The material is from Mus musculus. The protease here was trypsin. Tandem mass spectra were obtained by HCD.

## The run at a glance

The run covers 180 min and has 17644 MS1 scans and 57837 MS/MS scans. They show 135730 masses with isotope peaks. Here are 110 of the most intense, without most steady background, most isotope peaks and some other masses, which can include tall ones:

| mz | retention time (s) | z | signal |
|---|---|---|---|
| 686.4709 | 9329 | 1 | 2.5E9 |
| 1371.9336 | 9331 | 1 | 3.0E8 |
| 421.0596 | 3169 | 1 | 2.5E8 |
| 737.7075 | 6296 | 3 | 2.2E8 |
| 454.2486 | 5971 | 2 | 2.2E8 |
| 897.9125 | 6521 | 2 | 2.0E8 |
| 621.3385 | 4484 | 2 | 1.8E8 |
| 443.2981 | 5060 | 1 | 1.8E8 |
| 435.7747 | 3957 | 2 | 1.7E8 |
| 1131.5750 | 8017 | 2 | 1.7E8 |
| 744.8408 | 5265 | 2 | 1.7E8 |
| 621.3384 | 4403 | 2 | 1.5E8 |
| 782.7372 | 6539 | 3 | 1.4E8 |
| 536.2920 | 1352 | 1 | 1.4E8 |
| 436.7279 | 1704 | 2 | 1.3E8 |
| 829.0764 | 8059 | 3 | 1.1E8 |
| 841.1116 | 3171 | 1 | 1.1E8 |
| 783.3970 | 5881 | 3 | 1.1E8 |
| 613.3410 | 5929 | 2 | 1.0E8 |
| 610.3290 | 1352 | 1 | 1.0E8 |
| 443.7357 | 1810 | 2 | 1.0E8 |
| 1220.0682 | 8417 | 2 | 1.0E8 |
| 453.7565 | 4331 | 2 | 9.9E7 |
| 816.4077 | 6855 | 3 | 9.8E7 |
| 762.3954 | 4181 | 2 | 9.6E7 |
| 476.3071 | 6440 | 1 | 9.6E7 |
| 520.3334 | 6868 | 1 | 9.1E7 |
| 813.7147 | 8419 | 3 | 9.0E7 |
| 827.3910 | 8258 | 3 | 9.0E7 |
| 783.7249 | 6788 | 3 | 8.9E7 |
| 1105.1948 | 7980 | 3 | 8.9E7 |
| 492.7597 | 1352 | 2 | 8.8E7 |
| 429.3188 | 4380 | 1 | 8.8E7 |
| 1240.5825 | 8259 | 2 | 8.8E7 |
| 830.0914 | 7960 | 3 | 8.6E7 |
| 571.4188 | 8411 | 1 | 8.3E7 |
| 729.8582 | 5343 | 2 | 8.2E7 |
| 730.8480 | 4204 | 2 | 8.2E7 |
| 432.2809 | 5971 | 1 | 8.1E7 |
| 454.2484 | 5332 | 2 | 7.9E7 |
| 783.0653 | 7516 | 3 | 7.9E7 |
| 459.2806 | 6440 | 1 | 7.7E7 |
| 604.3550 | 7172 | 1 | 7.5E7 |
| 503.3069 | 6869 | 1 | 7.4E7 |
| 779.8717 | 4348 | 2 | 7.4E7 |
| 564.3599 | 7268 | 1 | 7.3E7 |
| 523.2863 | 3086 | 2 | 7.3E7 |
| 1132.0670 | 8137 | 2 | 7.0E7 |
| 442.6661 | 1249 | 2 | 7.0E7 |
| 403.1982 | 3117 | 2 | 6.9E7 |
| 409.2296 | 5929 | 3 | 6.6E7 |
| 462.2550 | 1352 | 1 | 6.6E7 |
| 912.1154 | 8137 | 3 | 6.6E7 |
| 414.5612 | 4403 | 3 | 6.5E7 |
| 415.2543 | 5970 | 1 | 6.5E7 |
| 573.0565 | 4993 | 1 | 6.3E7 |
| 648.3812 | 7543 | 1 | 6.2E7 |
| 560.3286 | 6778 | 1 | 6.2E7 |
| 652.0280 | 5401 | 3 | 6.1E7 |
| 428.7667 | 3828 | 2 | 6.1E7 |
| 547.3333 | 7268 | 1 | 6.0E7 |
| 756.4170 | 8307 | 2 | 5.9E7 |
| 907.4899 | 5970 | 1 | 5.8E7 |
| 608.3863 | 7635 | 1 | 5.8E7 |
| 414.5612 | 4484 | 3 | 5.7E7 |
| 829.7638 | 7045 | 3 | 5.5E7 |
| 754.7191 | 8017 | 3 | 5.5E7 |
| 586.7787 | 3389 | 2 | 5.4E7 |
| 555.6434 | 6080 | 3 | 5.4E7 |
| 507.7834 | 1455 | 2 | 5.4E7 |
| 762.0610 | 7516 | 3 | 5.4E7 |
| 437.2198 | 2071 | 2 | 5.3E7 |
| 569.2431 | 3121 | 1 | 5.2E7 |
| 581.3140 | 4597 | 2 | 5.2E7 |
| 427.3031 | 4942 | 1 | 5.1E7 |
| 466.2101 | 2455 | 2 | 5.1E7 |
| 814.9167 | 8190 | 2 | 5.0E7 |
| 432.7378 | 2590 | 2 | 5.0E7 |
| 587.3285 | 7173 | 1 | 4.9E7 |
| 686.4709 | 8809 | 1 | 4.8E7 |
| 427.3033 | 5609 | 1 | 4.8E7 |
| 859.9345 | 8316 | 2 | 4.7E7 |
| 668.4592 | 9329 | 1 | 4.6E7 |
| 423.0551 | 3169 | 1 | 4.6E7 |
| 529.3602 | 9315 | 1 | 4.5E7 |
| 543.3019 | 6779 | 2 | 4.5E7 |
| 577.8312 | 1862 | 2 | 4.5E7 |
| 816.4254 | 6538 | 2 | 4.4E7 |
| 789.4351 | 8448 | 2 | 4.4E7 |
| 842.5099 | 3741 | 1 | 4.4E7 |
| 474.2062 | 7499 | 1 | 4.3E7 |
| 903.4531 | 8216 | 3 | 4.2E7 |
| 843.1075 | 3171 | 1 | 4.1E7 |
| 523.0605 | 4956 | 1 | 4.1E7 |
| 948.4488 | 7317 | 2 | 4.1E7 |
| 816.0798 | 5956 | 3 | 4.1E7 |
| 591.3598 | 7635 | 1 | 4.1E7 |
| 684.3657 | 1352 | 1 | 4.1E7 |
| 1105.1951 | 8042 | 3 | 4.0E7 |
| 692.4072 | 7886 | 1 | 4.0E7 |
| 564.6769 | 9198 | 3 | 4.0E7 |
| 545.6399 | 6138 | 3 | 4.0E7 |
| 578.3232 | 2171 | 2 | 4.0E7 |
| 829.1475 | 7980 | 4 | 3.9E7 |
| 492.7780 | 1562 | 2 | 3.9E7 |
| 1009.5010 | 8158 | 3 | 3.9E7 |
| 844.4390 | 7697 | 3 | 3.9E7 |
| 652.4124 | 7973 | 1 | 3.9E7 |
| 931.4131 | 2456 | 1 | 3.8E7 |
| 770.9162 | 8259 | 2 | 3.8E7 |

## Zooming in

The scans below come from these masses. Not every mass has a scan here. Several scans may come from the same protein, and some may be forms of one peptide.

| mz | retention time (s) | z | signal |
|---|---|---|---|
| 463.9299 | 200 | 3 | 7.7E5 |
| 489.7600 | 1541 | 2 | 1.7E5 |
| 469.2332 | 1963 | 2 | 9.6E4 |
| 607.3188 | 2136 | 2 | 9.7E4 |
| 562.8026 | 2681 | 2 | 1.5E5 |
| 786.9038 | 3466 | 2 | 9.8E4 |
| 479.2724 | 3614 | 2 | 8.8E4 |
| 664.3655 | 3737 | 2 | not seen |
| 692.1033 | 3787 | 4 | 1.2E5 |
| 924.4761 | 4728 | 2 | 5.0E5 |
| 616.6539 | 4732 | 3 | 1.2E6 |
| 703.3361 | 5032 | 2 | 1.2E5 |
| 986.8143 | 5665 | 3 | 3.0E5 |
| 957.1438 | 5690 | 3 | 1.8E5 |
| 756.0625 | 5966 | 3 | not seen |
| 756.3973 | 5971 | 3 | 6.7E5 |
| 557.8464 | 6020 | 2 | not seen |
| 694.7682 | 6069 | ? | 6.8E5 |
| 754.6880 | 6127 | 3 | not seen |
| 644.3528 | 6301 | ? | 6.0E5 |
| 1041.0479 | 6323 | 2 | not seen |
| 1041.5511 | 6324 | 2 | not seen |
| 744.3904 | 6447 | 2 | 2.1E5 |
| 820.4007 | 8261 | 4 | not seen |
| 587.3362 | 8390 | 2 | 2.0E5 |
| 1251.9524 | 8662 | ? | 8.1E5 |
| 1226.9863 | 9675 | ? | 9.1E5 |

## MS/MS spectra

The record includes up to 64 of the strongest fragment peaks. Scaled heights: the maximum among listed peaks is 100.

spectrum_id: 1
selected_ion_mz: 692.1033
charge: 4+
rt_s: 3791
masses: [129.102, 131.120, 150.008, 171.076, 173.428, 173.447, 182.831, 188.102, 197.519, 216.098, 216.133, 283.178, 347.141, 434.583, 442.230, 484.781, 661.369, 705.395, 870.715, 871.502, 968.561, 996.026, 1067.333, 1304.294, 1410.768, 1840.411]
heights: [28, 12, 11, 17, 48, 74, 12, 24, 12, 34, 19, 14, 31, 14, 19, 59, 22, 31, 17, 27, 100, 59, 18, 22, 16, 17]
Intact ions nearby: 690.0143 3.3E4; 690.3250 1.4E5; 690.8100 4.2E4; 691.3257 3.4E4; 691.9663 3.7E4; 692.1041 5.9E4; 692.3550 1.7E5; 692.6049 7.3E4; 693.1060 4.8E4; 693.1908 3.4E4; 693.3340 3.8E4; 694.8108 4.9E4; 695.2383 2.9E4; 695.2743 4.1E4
Peak assignments: 661.369 (y7), 871.502 (y9 +PL), 968.561 (y10 +P), 484.781 (y10(2+)), 705.395 (y14(2+)), 996.026 (y19(2+)), 216.098 (b2 +NT), 188.102 (a2), 216.133 (int. SK), 442.230 (int. PESK)
Best match: NTAGDTSKPPQC[+57.0215]VPESKPPLAASGSLR 60%

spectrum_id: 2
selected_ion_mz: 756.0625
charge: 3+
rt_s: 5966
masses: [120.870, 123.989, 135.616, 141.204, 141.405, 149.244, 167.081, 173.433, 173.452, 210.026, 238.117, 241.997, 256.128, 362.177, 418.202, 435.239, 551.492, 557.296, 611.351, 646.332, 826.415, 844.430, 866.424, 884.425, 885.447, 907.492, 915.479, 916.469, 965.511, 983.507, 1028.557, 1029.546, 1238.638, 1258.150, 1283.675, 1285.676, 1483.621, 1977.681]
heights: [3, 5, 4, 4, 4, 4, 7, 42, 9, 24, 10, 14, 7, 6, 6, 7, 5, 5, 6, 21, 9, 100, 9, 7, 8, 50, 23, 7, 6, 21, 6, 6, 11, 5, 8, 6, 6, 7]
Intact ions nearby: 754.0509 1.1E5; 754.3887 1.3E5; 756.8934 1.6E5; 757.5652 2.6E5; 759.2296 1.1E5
Peak assignments: 435.239 (y3 +PYR), 646.332 (y5 +PN), 844.430 (y7 +PT), 915.479 (y8 +A), 1028.557 (y9 +L), 1283.675 (y12 +PSA), 557.296 (b5), 884.425 (b8 +PET), 983.507 (b9 +V), 1238.638 (b12 +PSA), 916.469 (b18(2+)), 418.202 (y3-NH3), 826.415 (y7-H2O), 866.424 (b8-H2O), 965.511 (b9-H2O), 238.117 (int. PSA-H2O), 256.128 (int. PSA)
Best match: DKLEAPETVPSALAPTPNPYR 90%

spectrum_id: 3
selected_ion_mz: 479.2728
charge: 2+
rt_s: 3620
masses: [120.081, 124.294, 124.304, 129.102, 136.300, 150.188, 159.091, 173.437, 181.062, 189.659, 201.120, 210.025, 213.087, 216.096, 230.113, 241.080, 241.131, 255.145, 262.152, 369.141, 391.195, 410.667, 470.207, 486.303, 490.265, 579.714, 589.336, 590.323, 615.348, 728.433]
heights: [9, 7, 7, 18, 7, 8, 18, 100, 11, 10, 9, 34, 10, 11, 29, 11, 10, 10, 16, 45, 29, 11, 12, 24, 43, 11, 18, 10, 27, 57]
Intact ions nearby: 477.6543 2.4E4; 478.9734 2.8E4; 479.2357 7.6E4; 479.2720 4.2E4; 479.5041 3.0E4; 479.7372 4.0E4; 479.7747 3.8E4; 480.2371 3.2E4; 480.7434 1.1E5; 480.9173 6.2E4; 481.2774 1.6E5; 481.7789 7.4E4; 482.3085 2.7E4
Peak assignments: 486.303 (y4), 615.348 (y5 +E), 728.433 (y6 +L), 230.113 (b2 +TQ), 255.145 (y2-NH3), 213.087 (b2-NH3)
Best match: TQLEITPR 85%

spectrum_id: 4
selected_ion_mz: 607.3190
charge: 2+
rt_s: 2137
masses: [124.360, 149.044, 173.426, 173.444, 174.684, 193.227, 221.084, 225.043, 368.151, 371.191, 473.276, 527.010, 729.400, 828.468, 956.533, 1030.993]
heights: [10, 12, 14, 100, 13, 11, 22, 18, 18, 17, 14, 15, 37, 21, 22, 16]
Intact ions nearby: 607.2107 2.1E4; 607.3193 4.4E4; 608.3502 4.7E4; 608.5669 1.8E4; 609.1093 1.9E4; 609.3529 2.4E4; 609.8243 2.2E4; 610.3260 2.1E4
Peak assignments: 473.276 (y4), 729.400 (y6 +QQ), 828.468 (y7 +V), 956.533 (y8 +Q), 368.151 (b3-H2O)
Best match: EQQVQQQVAR 90%

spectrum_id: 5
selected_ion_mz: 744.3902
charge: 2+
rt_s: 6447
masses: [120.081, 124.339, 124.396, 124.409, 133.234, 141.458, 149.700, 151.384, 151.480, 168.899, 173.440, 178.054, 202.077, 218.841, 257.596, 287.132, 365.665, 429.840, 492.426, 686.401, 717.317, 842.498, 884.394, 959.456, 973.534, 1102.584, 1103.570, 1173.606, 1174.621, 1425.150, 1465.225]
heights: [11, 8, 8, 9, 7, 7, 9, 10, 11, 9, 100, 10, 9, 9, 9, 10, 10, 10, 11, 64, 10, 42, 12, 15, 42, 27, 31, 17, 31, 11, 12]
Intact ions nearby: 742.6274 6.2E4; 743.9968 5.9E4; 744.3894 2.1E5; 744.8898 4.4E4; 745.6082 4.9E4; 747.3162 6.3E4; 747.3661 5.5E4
Peak assignments: 686.401 (y6), 842.498 (y8 +GV), 973.534 (y9 +M), 1102.584 (y10 +E), 1173.606 (y11 +A)
Best match: VSQAEMGVPVAMLR 90%

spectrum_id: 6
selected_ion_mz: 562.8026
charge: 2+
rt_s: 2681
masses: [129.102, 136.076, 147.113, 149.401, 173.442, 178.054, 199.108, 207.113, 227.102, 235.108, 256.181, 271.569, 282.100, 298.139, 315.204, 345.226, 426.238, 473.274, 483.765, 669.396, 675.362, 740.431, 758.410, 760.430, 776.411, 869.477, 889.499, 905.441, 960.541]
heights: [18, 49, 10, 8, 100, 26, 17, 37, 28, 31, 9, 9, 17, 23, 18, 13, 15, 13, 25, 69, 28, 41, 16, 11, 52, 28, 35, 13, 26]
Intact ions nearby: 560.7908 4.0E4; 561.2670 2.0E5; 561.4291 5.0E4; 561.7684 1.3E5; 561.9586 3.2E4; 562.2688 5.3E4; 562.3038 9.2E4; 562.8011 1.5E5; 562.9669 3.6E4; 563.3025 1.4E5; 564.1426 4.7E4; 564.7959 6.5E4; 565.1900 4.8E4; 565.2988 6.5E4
Peak assignments: 147.113 (y1 +K), 315.204 (y3 +PA), 473.274 (y5 +AS), 669.396 (y7 +PV), 740.431 (y8 +A), 869.477 (y9 +E), 483.765 (y10(2+) +P), 129.102 (y1-H2O), 426.238 (y9-H2O(2+)), 298.139 (int. PEA)
Best match: ASPEAPVASPAK 99%

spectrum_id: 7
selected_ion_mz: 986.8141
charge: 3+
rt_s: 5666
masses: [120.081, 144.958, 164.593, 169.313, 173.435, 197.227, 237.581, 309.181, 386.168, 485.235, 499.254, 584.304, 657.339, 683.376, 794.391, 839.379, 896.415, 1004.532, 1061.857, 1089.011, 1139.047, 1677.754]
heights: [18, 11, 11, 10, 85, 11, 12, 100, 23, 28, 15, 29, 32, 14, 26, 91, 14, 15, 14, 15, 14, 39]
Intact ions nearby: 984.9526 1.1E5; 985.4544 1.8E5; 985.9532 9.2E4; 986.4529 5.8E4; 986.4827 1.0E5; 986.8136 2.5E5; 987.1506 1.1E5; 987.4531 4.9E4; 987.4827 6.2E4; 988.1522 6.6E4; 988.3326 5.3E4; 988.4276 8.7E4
Peak assignments: 657.339 (y7), 794.391 (y8 +H), 1677.754 (y17), 839.379 (y17(2+)), 584.304 (b6), 683.376 (b7 +V), 386.168 (int. GAQE)
Best match: VVGAQEVVGAQELPGADEADEVHGAGEAPR at M+1 60%

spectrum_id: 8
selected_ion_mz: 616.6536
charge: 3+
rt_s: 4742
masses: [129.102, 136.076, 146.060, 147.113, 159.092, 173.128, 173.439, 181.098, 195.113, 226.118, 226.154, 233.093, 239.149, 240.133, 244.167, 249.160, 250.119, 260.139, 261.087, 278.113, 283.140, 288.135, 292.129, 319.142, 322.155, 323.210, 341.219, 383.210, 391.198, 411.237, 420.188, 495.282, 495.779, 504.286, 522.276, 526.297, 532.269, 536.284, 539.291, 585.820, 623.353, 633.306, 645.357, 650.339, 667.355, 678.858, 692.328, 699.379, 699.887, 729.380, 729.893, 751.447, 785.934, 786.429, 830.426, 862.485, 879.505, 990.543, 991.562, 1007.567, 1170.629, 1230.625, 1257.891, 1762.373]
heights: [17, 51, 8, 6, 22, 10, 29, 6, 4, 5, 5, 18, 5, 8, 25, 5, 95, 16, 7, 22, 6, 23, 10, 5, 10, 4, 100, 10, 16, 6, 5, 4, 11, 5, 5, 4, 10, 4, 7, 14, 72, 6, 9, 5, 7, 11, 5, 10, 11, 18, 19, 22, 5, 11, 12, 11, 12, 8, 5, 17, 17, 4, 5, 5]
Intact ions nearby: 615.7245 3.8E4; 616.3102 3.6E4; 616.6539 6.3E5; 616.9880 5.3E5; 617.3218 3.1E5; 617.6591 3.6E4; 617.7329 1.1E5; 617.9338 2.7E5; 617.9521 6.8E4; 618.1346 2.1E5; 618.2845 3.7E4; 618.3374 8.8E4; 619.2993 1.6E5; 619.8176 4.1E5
Peak assignments: 147.113 (y1 +K), 244.167 (y2 +P), 341.219 (y3 +P), 526.297 (y5 +GQ), 623.353 (y6 +P), 751.447 (y7 +K), 879.505 (y8 +Q), 1007.567 (y9 +Q), 504.286 (y9(2+)), 1170.629 (y10 +Y), 585.820 (y10(2+)), 678.858 (y11(2+) +W), 729.380 (y12(2+) +T), 278.113 (b2 +NY), 391.198 (b3 +L), 129.102 (y1-H2O), 226.154 (y2-H2O), 323.210 (y3-H2O), 862.485 (y8-NH3), 990.543 (y9-NH3), 261.087 (b2-NH3), 250.119 (a2), 195.113 (int. PP), 226.118 (int. QP), 260.139 (int. TW-CO), 283.140 (int. PGQ), 288.135 (int. TW), 292.129 (int. YQ), 411.237 (int. QKPG), 420.188 (int. YQQ), 136.076 (imm. Y), 159.092 (imm. W)
Best match: NYLTWYQQKPGQPPK 99%

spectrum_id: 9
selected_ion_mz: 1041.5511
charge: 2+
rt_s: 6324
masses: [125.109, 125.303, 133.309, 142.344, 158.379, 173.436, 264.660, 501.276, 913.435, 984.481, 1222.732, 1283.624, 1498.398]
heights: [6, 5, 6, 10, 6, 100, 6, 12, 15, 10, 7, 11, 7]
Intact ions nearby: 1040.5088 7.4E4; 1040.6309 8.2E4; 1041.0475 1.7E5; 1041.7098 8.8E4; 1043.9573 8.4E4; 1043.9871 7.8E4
Peak assignments: 501.276 (y5), 913.435 (y9), 984.481 (y10 +A), 1283.624 (y13 +VEA)
Best match: LLNTGISVVEAAPEGEPGATR at M+1 60%

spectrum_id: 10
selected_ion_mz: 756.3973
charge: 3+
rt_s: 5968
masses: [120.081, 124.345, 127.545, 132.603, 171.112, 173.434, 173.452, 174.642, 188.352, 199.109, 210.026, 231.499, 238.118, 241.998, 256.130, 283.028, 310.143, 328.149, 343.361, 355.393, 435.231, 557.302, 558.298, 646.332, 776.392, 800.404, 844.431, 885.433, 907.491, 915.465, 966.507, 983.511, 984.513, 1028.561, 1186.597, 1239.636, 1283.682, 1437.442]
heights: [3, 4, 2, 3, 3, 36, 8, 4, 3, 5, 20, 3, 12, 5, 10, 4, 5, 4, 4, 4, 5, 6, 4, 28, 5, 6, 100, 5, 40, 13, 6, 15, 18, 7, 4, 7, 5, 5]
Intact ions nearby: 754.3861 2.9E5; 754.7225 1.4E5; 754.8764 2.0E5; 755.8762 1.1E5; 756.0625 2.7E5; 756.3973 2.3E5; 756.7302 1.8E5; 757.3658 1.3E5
Peak assignments: 435.231 (y3 +PYR), 646.332 (y5 +PN), 844.431 (y7 +PT), 915.465 (y8 +A), 1028.561 (y9 +L), 1283.682 (y12 +PSA), 557.302 (b5), 983.511 (b9), 171.112 (int. PT-CO), 199.109 (int. PT), 238.118 (int. PSA-H2O), 256.130 (int. PSA), 984.513 (b9 M+1)
Best match: DKLEAPETVPSALAPTPNPYR at M+1 90%

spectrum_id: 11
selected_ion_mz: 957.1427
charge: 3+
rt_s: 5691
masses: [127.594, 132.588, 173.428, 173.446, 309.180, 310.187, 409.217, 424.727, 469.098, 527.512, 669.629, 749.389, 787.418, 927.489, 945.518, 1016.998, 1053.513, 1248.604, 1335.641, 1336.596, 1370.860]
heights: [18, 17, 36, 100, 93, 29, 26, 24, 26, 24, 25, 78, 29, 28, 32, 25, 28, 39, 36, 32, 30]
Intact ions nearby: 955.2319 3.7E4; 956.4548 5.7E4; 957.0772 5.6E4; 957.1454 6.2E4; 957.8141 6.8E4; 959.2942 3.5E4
Peak assignments: 787.418 (y7), 1248.604 (y12), 1335.641 (y13 +S), 409.217 (b4), 749.389 (b8), 945.518 (b10 +PV), 927.489 (b10-H2O), 310.187 (a3)
Best match: LSHAGPSVPVTTDGTLSGSTESPVTDIDK at M+1 60%

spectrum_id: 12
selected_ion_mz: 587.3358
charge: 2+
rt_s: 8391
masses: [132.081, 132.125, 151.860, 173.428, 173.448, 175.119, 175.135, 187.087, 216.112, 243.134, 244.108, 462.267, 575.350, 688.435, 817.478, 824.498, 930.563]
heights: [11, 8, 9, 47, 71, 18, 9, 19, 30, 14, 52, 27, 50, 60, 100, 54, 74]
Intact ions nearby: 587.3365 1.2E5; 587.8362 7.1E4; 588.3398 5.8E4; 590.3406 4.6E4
Peak assignments: 175.119 (y1 +R), 462.267 (y4 +SSI), 575.350 (y5 +I), 688.435 (y6 +L), 817.478 (y7 +E), 930.563 (y8 +L), 244.108 (b2 +GW), 216.112 (a2), 243.134 (int. LE)
Best match: GWLELISSIR 99%

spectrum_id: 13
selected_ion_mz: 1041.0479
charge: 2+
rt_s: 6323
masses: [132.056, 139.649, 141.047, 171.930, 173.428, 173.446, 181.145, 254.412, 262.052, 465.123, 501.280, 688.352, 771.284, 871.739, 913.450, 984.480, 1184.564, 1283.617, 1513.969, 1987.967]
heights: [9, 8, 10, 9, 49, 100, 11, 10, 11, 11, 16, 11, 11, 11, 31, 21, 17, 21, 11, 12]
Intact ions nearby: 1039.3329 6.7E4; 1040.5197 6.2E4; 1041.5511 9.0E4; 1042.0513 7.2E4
Peak assignments: 501.280 (y5), 913.450 (y9), 984.480 (y10 +A), 1184.564 (y12 +EA), 1283.617 (y13 +V)
Best match: LLNTGISVVEAAPEGEPGATR 90%

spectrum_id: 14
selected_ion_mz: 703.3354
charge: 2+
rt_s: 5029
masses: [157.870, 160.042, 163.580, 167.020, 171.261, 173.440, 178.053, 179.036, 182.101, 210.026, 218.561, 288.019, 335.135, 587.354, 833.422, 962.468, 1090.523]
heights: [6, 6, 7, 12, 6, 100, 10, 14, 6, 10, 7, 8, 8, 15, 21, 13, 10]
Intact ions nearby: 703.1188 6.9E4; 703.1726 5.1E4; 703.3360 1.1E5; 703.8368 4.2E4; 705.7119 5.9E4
Peak assignments: 587.354 (y5), 833.422 (y7 +MD), 962.468 (y8 +E), 1090.523 (y9 +Q)
Best match: VSEQEMDEVIAR 90%

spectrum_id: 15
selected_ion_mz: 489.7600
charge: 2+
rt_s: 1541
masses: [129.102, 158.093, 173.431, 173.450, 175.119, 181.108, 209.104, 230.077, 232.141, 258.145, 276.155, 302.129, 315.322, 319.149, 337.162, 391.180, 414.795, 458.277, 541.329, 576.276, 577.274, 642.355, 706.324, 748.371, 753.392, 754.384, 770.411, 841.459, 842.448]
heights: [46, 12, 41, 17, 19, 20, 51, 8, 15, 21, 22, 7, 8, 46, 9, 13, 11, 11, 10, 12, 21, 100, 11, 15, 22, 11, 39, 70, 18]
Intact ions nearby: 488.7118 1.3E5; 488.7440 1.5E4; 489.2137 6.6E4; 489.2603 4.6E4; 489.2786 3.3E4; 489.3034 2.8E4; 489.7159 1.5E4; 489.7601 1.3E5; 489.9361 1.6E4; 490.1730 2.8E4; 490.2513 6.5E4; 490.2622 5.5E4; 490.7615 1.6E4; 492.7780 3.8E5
Peak assignments: 175.119 (y1 +R), 458.277 (y4 +PVS), 642.355 (y6 +PS), 770.411 (y7 +Q), 841.459 (y8 +A), 209.104 (b2 +HA), 337.162 (b3 +Q), 158.093 (y1-NH3), 753.392 (y7-NH3), 319.149 (b3-H2O), 181.108 (a2)
Best match: HAQPSPVSR 99%

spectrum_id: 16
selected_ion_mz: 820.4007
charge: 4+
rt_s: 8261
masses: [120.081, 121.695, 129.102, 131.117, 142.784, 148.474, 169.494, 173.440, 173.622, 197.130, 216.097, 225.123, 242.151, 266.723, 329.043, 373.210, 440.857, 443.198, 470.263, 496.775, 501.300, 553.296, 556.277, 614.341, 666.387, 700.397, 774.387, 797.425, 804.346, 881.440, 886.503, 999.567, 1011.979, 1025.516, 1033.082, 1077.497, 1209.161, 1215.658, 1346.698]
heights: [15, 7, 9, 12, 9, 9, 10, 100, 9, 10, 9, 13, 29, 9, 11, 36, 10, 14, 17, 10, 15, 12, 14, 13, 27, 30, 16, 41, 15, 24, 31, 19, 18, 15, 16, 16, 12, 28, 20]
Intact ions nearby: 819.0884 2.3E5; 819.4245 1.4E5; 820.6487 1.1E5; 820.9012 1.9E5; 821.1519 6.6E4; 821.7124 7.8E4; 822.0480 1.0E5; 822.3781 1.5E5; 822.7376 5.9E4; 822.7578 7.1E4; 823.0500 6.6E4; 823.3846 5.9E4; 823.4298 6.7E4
Peak assignments: 373.210 (y3 +PEK), 501.300 (y4 +K), 700.397 (y6 +AQ), 886.503 (y8 +SV), 999.567 (y9 +L), 1215.658 (y11 +TD), 1346.698 (y12 +M), 881.440 (y16(2+)), 242.151 (b2 +LQ), 470.263 (b4 +ID), 666.387 (b6 +PV), 797.425 (b7 +M), 1025.516 (b9 +VE), 129.102 (y1-H2O), 225.123 (b2-NH3), 197.130 (int. PV), 216.097 (int. SQ), 443.198 (int. DPVM), 556.277 (int. PVMVE)
Best match: LQIDPVMVETMEMSQAEMTDLSVAQKPEK 90%

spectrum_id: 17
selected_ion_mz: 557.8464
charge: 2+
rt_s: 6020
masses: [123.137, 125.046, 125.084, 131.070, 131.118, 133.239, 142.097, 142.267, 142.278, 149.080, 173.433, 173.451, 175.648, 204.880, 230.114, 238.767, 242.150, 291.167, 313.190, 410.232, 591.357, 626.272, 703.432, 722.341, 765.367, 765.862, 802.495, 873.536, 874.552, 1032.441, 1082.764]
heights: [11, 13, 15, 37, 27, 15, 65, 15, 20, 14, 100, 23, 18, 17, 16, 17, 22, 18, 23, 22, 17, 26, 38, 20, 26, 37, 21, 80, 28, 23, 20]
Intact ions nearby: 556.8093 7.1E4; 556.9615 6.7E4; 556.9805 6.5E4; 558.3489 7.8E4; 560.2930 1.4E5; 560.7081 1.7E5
Peak assignments: 291.167 (y3 +GSK), 703.432 (y7), 802.495 (y8 +V), 873.536 (y9 +A), 242.150 (b2 +LQ), 313.190 (b3 +A)
Best match: LQAVLSLVGSK 90%

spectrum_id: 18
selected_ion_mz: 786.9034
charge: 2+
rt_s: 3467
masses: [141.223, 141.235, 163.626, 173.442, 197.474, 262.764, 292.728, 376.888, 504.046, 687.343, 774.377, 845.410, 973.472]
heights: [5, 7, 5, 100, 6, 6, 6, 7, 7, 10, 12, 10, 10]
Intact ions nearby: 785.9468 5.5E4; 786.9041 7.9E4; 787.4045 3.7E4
Peak assignments: 687.343 (y6), 774.377 (y7 +S), 845.410 (y8 +A), 973.472 (y9 +Q)
Best match: ATVAGSIQASPTEANR 90%

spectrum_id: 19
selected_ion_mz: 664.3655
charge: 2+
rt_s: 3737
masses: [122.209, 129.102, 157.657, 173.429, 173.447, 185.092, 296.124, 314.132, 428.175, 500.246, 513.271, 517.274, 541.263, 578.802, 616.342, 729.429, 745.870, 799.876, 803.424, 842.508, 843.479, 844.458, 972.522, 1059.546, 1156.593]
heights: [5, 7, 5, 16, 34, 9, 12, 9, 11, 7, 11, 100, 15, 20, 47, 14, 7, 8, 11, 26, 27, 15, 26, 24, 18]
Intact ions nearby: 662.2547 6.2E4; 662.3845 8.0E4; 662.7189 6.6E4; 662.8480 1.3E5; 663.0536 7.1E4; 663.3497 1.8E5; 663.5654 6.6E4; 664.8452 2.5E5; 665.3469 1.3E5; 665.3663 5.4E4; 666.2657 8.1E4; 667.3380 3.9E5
Peak assignments: 729.429 (y6), 844.458 (y7 +D), 972.522 (y8 +Q)
Best match: LELQDVPEKTR 80%
Probably mixed in: ATPSENLVPSSAR, 2+, precursor 664.84. Ions: 517.274 (y5), 616.342 (y6), 1059.546 (y10), 1156.593 (y11)

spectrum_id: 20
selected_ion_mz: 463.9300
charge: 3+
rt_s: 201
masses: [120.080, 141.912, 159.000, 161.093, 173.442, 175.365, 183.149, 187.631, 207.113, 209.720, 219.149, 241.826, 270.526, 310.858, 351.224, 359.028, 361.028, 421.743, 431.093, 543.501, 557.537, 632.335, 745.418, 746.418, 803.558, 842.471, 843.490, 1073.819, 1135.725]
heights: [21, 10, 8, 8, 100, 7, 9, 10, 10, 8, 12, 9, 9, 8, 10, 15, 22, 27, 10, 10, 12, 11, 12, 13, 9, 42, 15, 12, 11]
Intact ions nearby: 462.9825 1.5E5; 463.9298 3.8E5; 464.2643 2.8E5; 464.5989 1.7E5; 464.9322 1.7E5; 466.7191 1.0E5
Peak assignments: 187.631 (y3(2+) +AKR), 632.335 (y5 +EE), 745.418 (y6 +L), 842.471 (y7 +P), 421.743 (y7(2+)), 161.093 (a2), 120.080 (imm. F)
Best match: TSFVLPLEEAKR 90%

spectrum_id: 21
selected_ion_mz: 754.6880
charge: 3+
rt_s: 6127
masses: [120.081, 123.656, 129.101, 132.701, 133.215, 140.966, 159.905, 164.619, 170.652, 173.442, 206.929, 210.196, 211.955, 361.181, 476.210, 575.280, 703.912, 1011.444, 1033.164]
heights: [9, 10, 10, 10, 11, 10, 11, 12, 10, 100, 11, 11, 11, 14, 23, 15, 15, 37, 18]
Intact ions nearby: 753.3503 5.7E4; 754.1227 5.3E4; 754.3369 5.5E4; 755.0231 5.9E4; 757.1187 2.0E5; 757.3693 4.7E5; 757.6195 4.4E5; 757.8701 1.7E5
Peak assignments: 361.181 (y3 +GER), 476.210 (y4 +N[+0.9840]), 575.280 (y5 +V), 1011.444 (y9)
Best match: GELEHIDSVSAIGSEYVN[+0.9840]GER 60%

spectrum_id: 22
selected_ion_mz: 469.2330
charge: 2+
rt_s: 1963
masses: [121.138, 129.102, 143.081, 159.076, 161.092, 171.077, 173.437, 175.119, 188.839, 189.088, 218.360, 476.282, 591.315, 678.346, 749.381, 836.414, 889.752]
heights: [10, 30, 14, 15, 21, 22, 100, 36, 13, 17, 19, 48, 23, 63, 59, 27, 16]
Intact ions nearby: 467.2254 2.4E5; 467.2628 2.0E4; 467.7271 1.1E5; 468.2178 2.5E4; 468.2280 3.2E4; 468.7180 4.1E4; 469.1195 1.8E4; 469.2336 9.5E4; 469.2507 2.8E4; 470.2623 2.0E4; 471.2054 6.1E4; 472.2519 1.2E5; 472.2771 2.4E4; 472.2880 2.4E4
Peak assignments: 175.119 (y1 +R), 476.282 (y4 +TSI), 591.315 (y5 +D), 678.346 (y6 +S), 749.381 (y7 +A), 836.414 (y8 +S), 189.088 (b2 +TS), 171.077 (b2-H2O), 161.092 (a2), 159.076 (int. SA)
Best match: TSASDTSIR 99%

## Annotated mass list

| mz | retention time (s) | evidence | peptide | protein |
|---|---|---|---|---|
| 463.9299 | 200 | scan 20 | TSFVLPLEEAKR | Rsad2 |
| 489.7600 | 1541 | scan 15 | HAQPSPVSR | Pdzd2 |
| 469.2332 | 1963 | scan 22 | TSASDTSIR | Pdzd2 |
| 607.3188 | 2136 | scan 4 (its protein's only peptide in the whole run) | EQQVQQQVAR | Tsga10ip (rests on one peptide) |
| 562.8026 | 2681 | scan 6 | ASPEAPVASPAK | Pdzd2 |
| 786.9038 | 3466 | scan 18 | ATVAGSIQASPTEANR | Lca5l |
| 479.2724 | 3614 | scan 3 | TQLEITPR | Pdzd2 |
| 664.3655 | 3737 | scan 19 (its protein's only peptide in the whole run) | LELQDVPEKTR (uncertain) | Dok2, if the peptide is right (rests on one peptide) |
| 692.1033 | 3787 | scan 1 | NTAGDTSKPPQC[+57.0215]VPESKPPLAASGSLR (uncertain) | Pdzd2, if the peptide is right |
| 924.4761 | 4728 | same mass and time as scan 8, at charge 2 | NYLTWYQQKPGQPPK | Igkv8-19 |
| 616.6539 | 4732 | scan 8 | NYLTWYQQKPGQPPK | Igkv8-19 |
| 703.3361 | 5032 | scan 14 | VSEQEMDEVIAR | Pdzd2 |
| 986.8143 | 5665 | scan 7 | VVGAQEVVGAQELPGADEADEVHGAGEAPR at M+1 (uncertain) | Lca5l, if the peptide is right |
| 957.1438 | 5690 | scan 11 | LSHAGPSVPVTTDGTLSGSTESPVTDIDK at M+1 (uncertain) | Pdzd2, if the peptide is right |
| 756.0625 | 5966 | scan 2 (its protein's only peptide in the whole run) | DKLEAPETVPSALAPTPNPYR | Cstpp1 (rests on one peptide) |
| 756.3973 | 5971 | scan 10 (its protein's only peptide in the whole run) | DKLEAPETVPSALAPTPNPYR at M+1 | Cstpp1 (rests on one peptide) |
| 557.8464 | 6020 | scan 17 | LQAVLSLVGSK | Pdzd2 |
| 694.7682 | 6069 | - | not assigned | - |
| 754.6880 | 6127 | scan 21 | GELEHIDSVSAIGSEYVN[+0.9840]GER (uncertain) | RIKEN cDNA 4921524L21 gene (Q9D5T2), if the peptide is right |
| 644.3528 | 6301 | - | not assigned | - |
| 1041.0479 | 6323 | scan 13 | LLNTGISVVEAAPEGEPGATR | RIKEN cDNA 4921524L21 gene (Q9D5T2) |
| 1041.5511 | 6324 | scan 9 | LLNTGISVVEAAPEGEPGATR at M+1 (uncertain) | RIKEN cDNA 4921524L21 gene (Q9D5T2), if the peptide is right |
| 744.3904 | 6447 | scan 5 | VSQAEMGVPVAMLR | RIKEN cDNA 4921524L21 gene (Q9D5T2) |
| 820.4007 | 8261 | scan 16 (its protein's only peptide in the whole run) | LQIDPVMVETMEMSQAEMTDLSVAQKPEK | Zc3h14 (or a close relative) (rests on one peptide) |
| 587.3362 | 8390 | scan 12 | GWLELISSIR | RIKEN cDNA 4921524L21 gene (Q9D5T2) |
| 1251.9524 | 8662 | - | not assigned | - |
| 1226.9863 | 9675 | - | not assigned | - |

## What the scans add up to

- Scans 3, 6, 14, 15, 17 and 22: 6 peptides of PDZ domain-containing protein 2 (Pdzd2, E9Q1M1). These scans cover residues 821-832, 1844-1855, 1920-1928, 2415-2423, 2457-2464 and 2548-2558 of its 2796 residues. Scans 1 and 11 may belong here too.
- Scans 5, 12 and 13: 3 peptides of RIKEN cDNA 4921524L21 gene (4921524L21Rik, Q9D5T2). These scans cover residues 104-124, 258-267 and 317-330 of its 438 residues. Scans 9 and 21 may belong here too.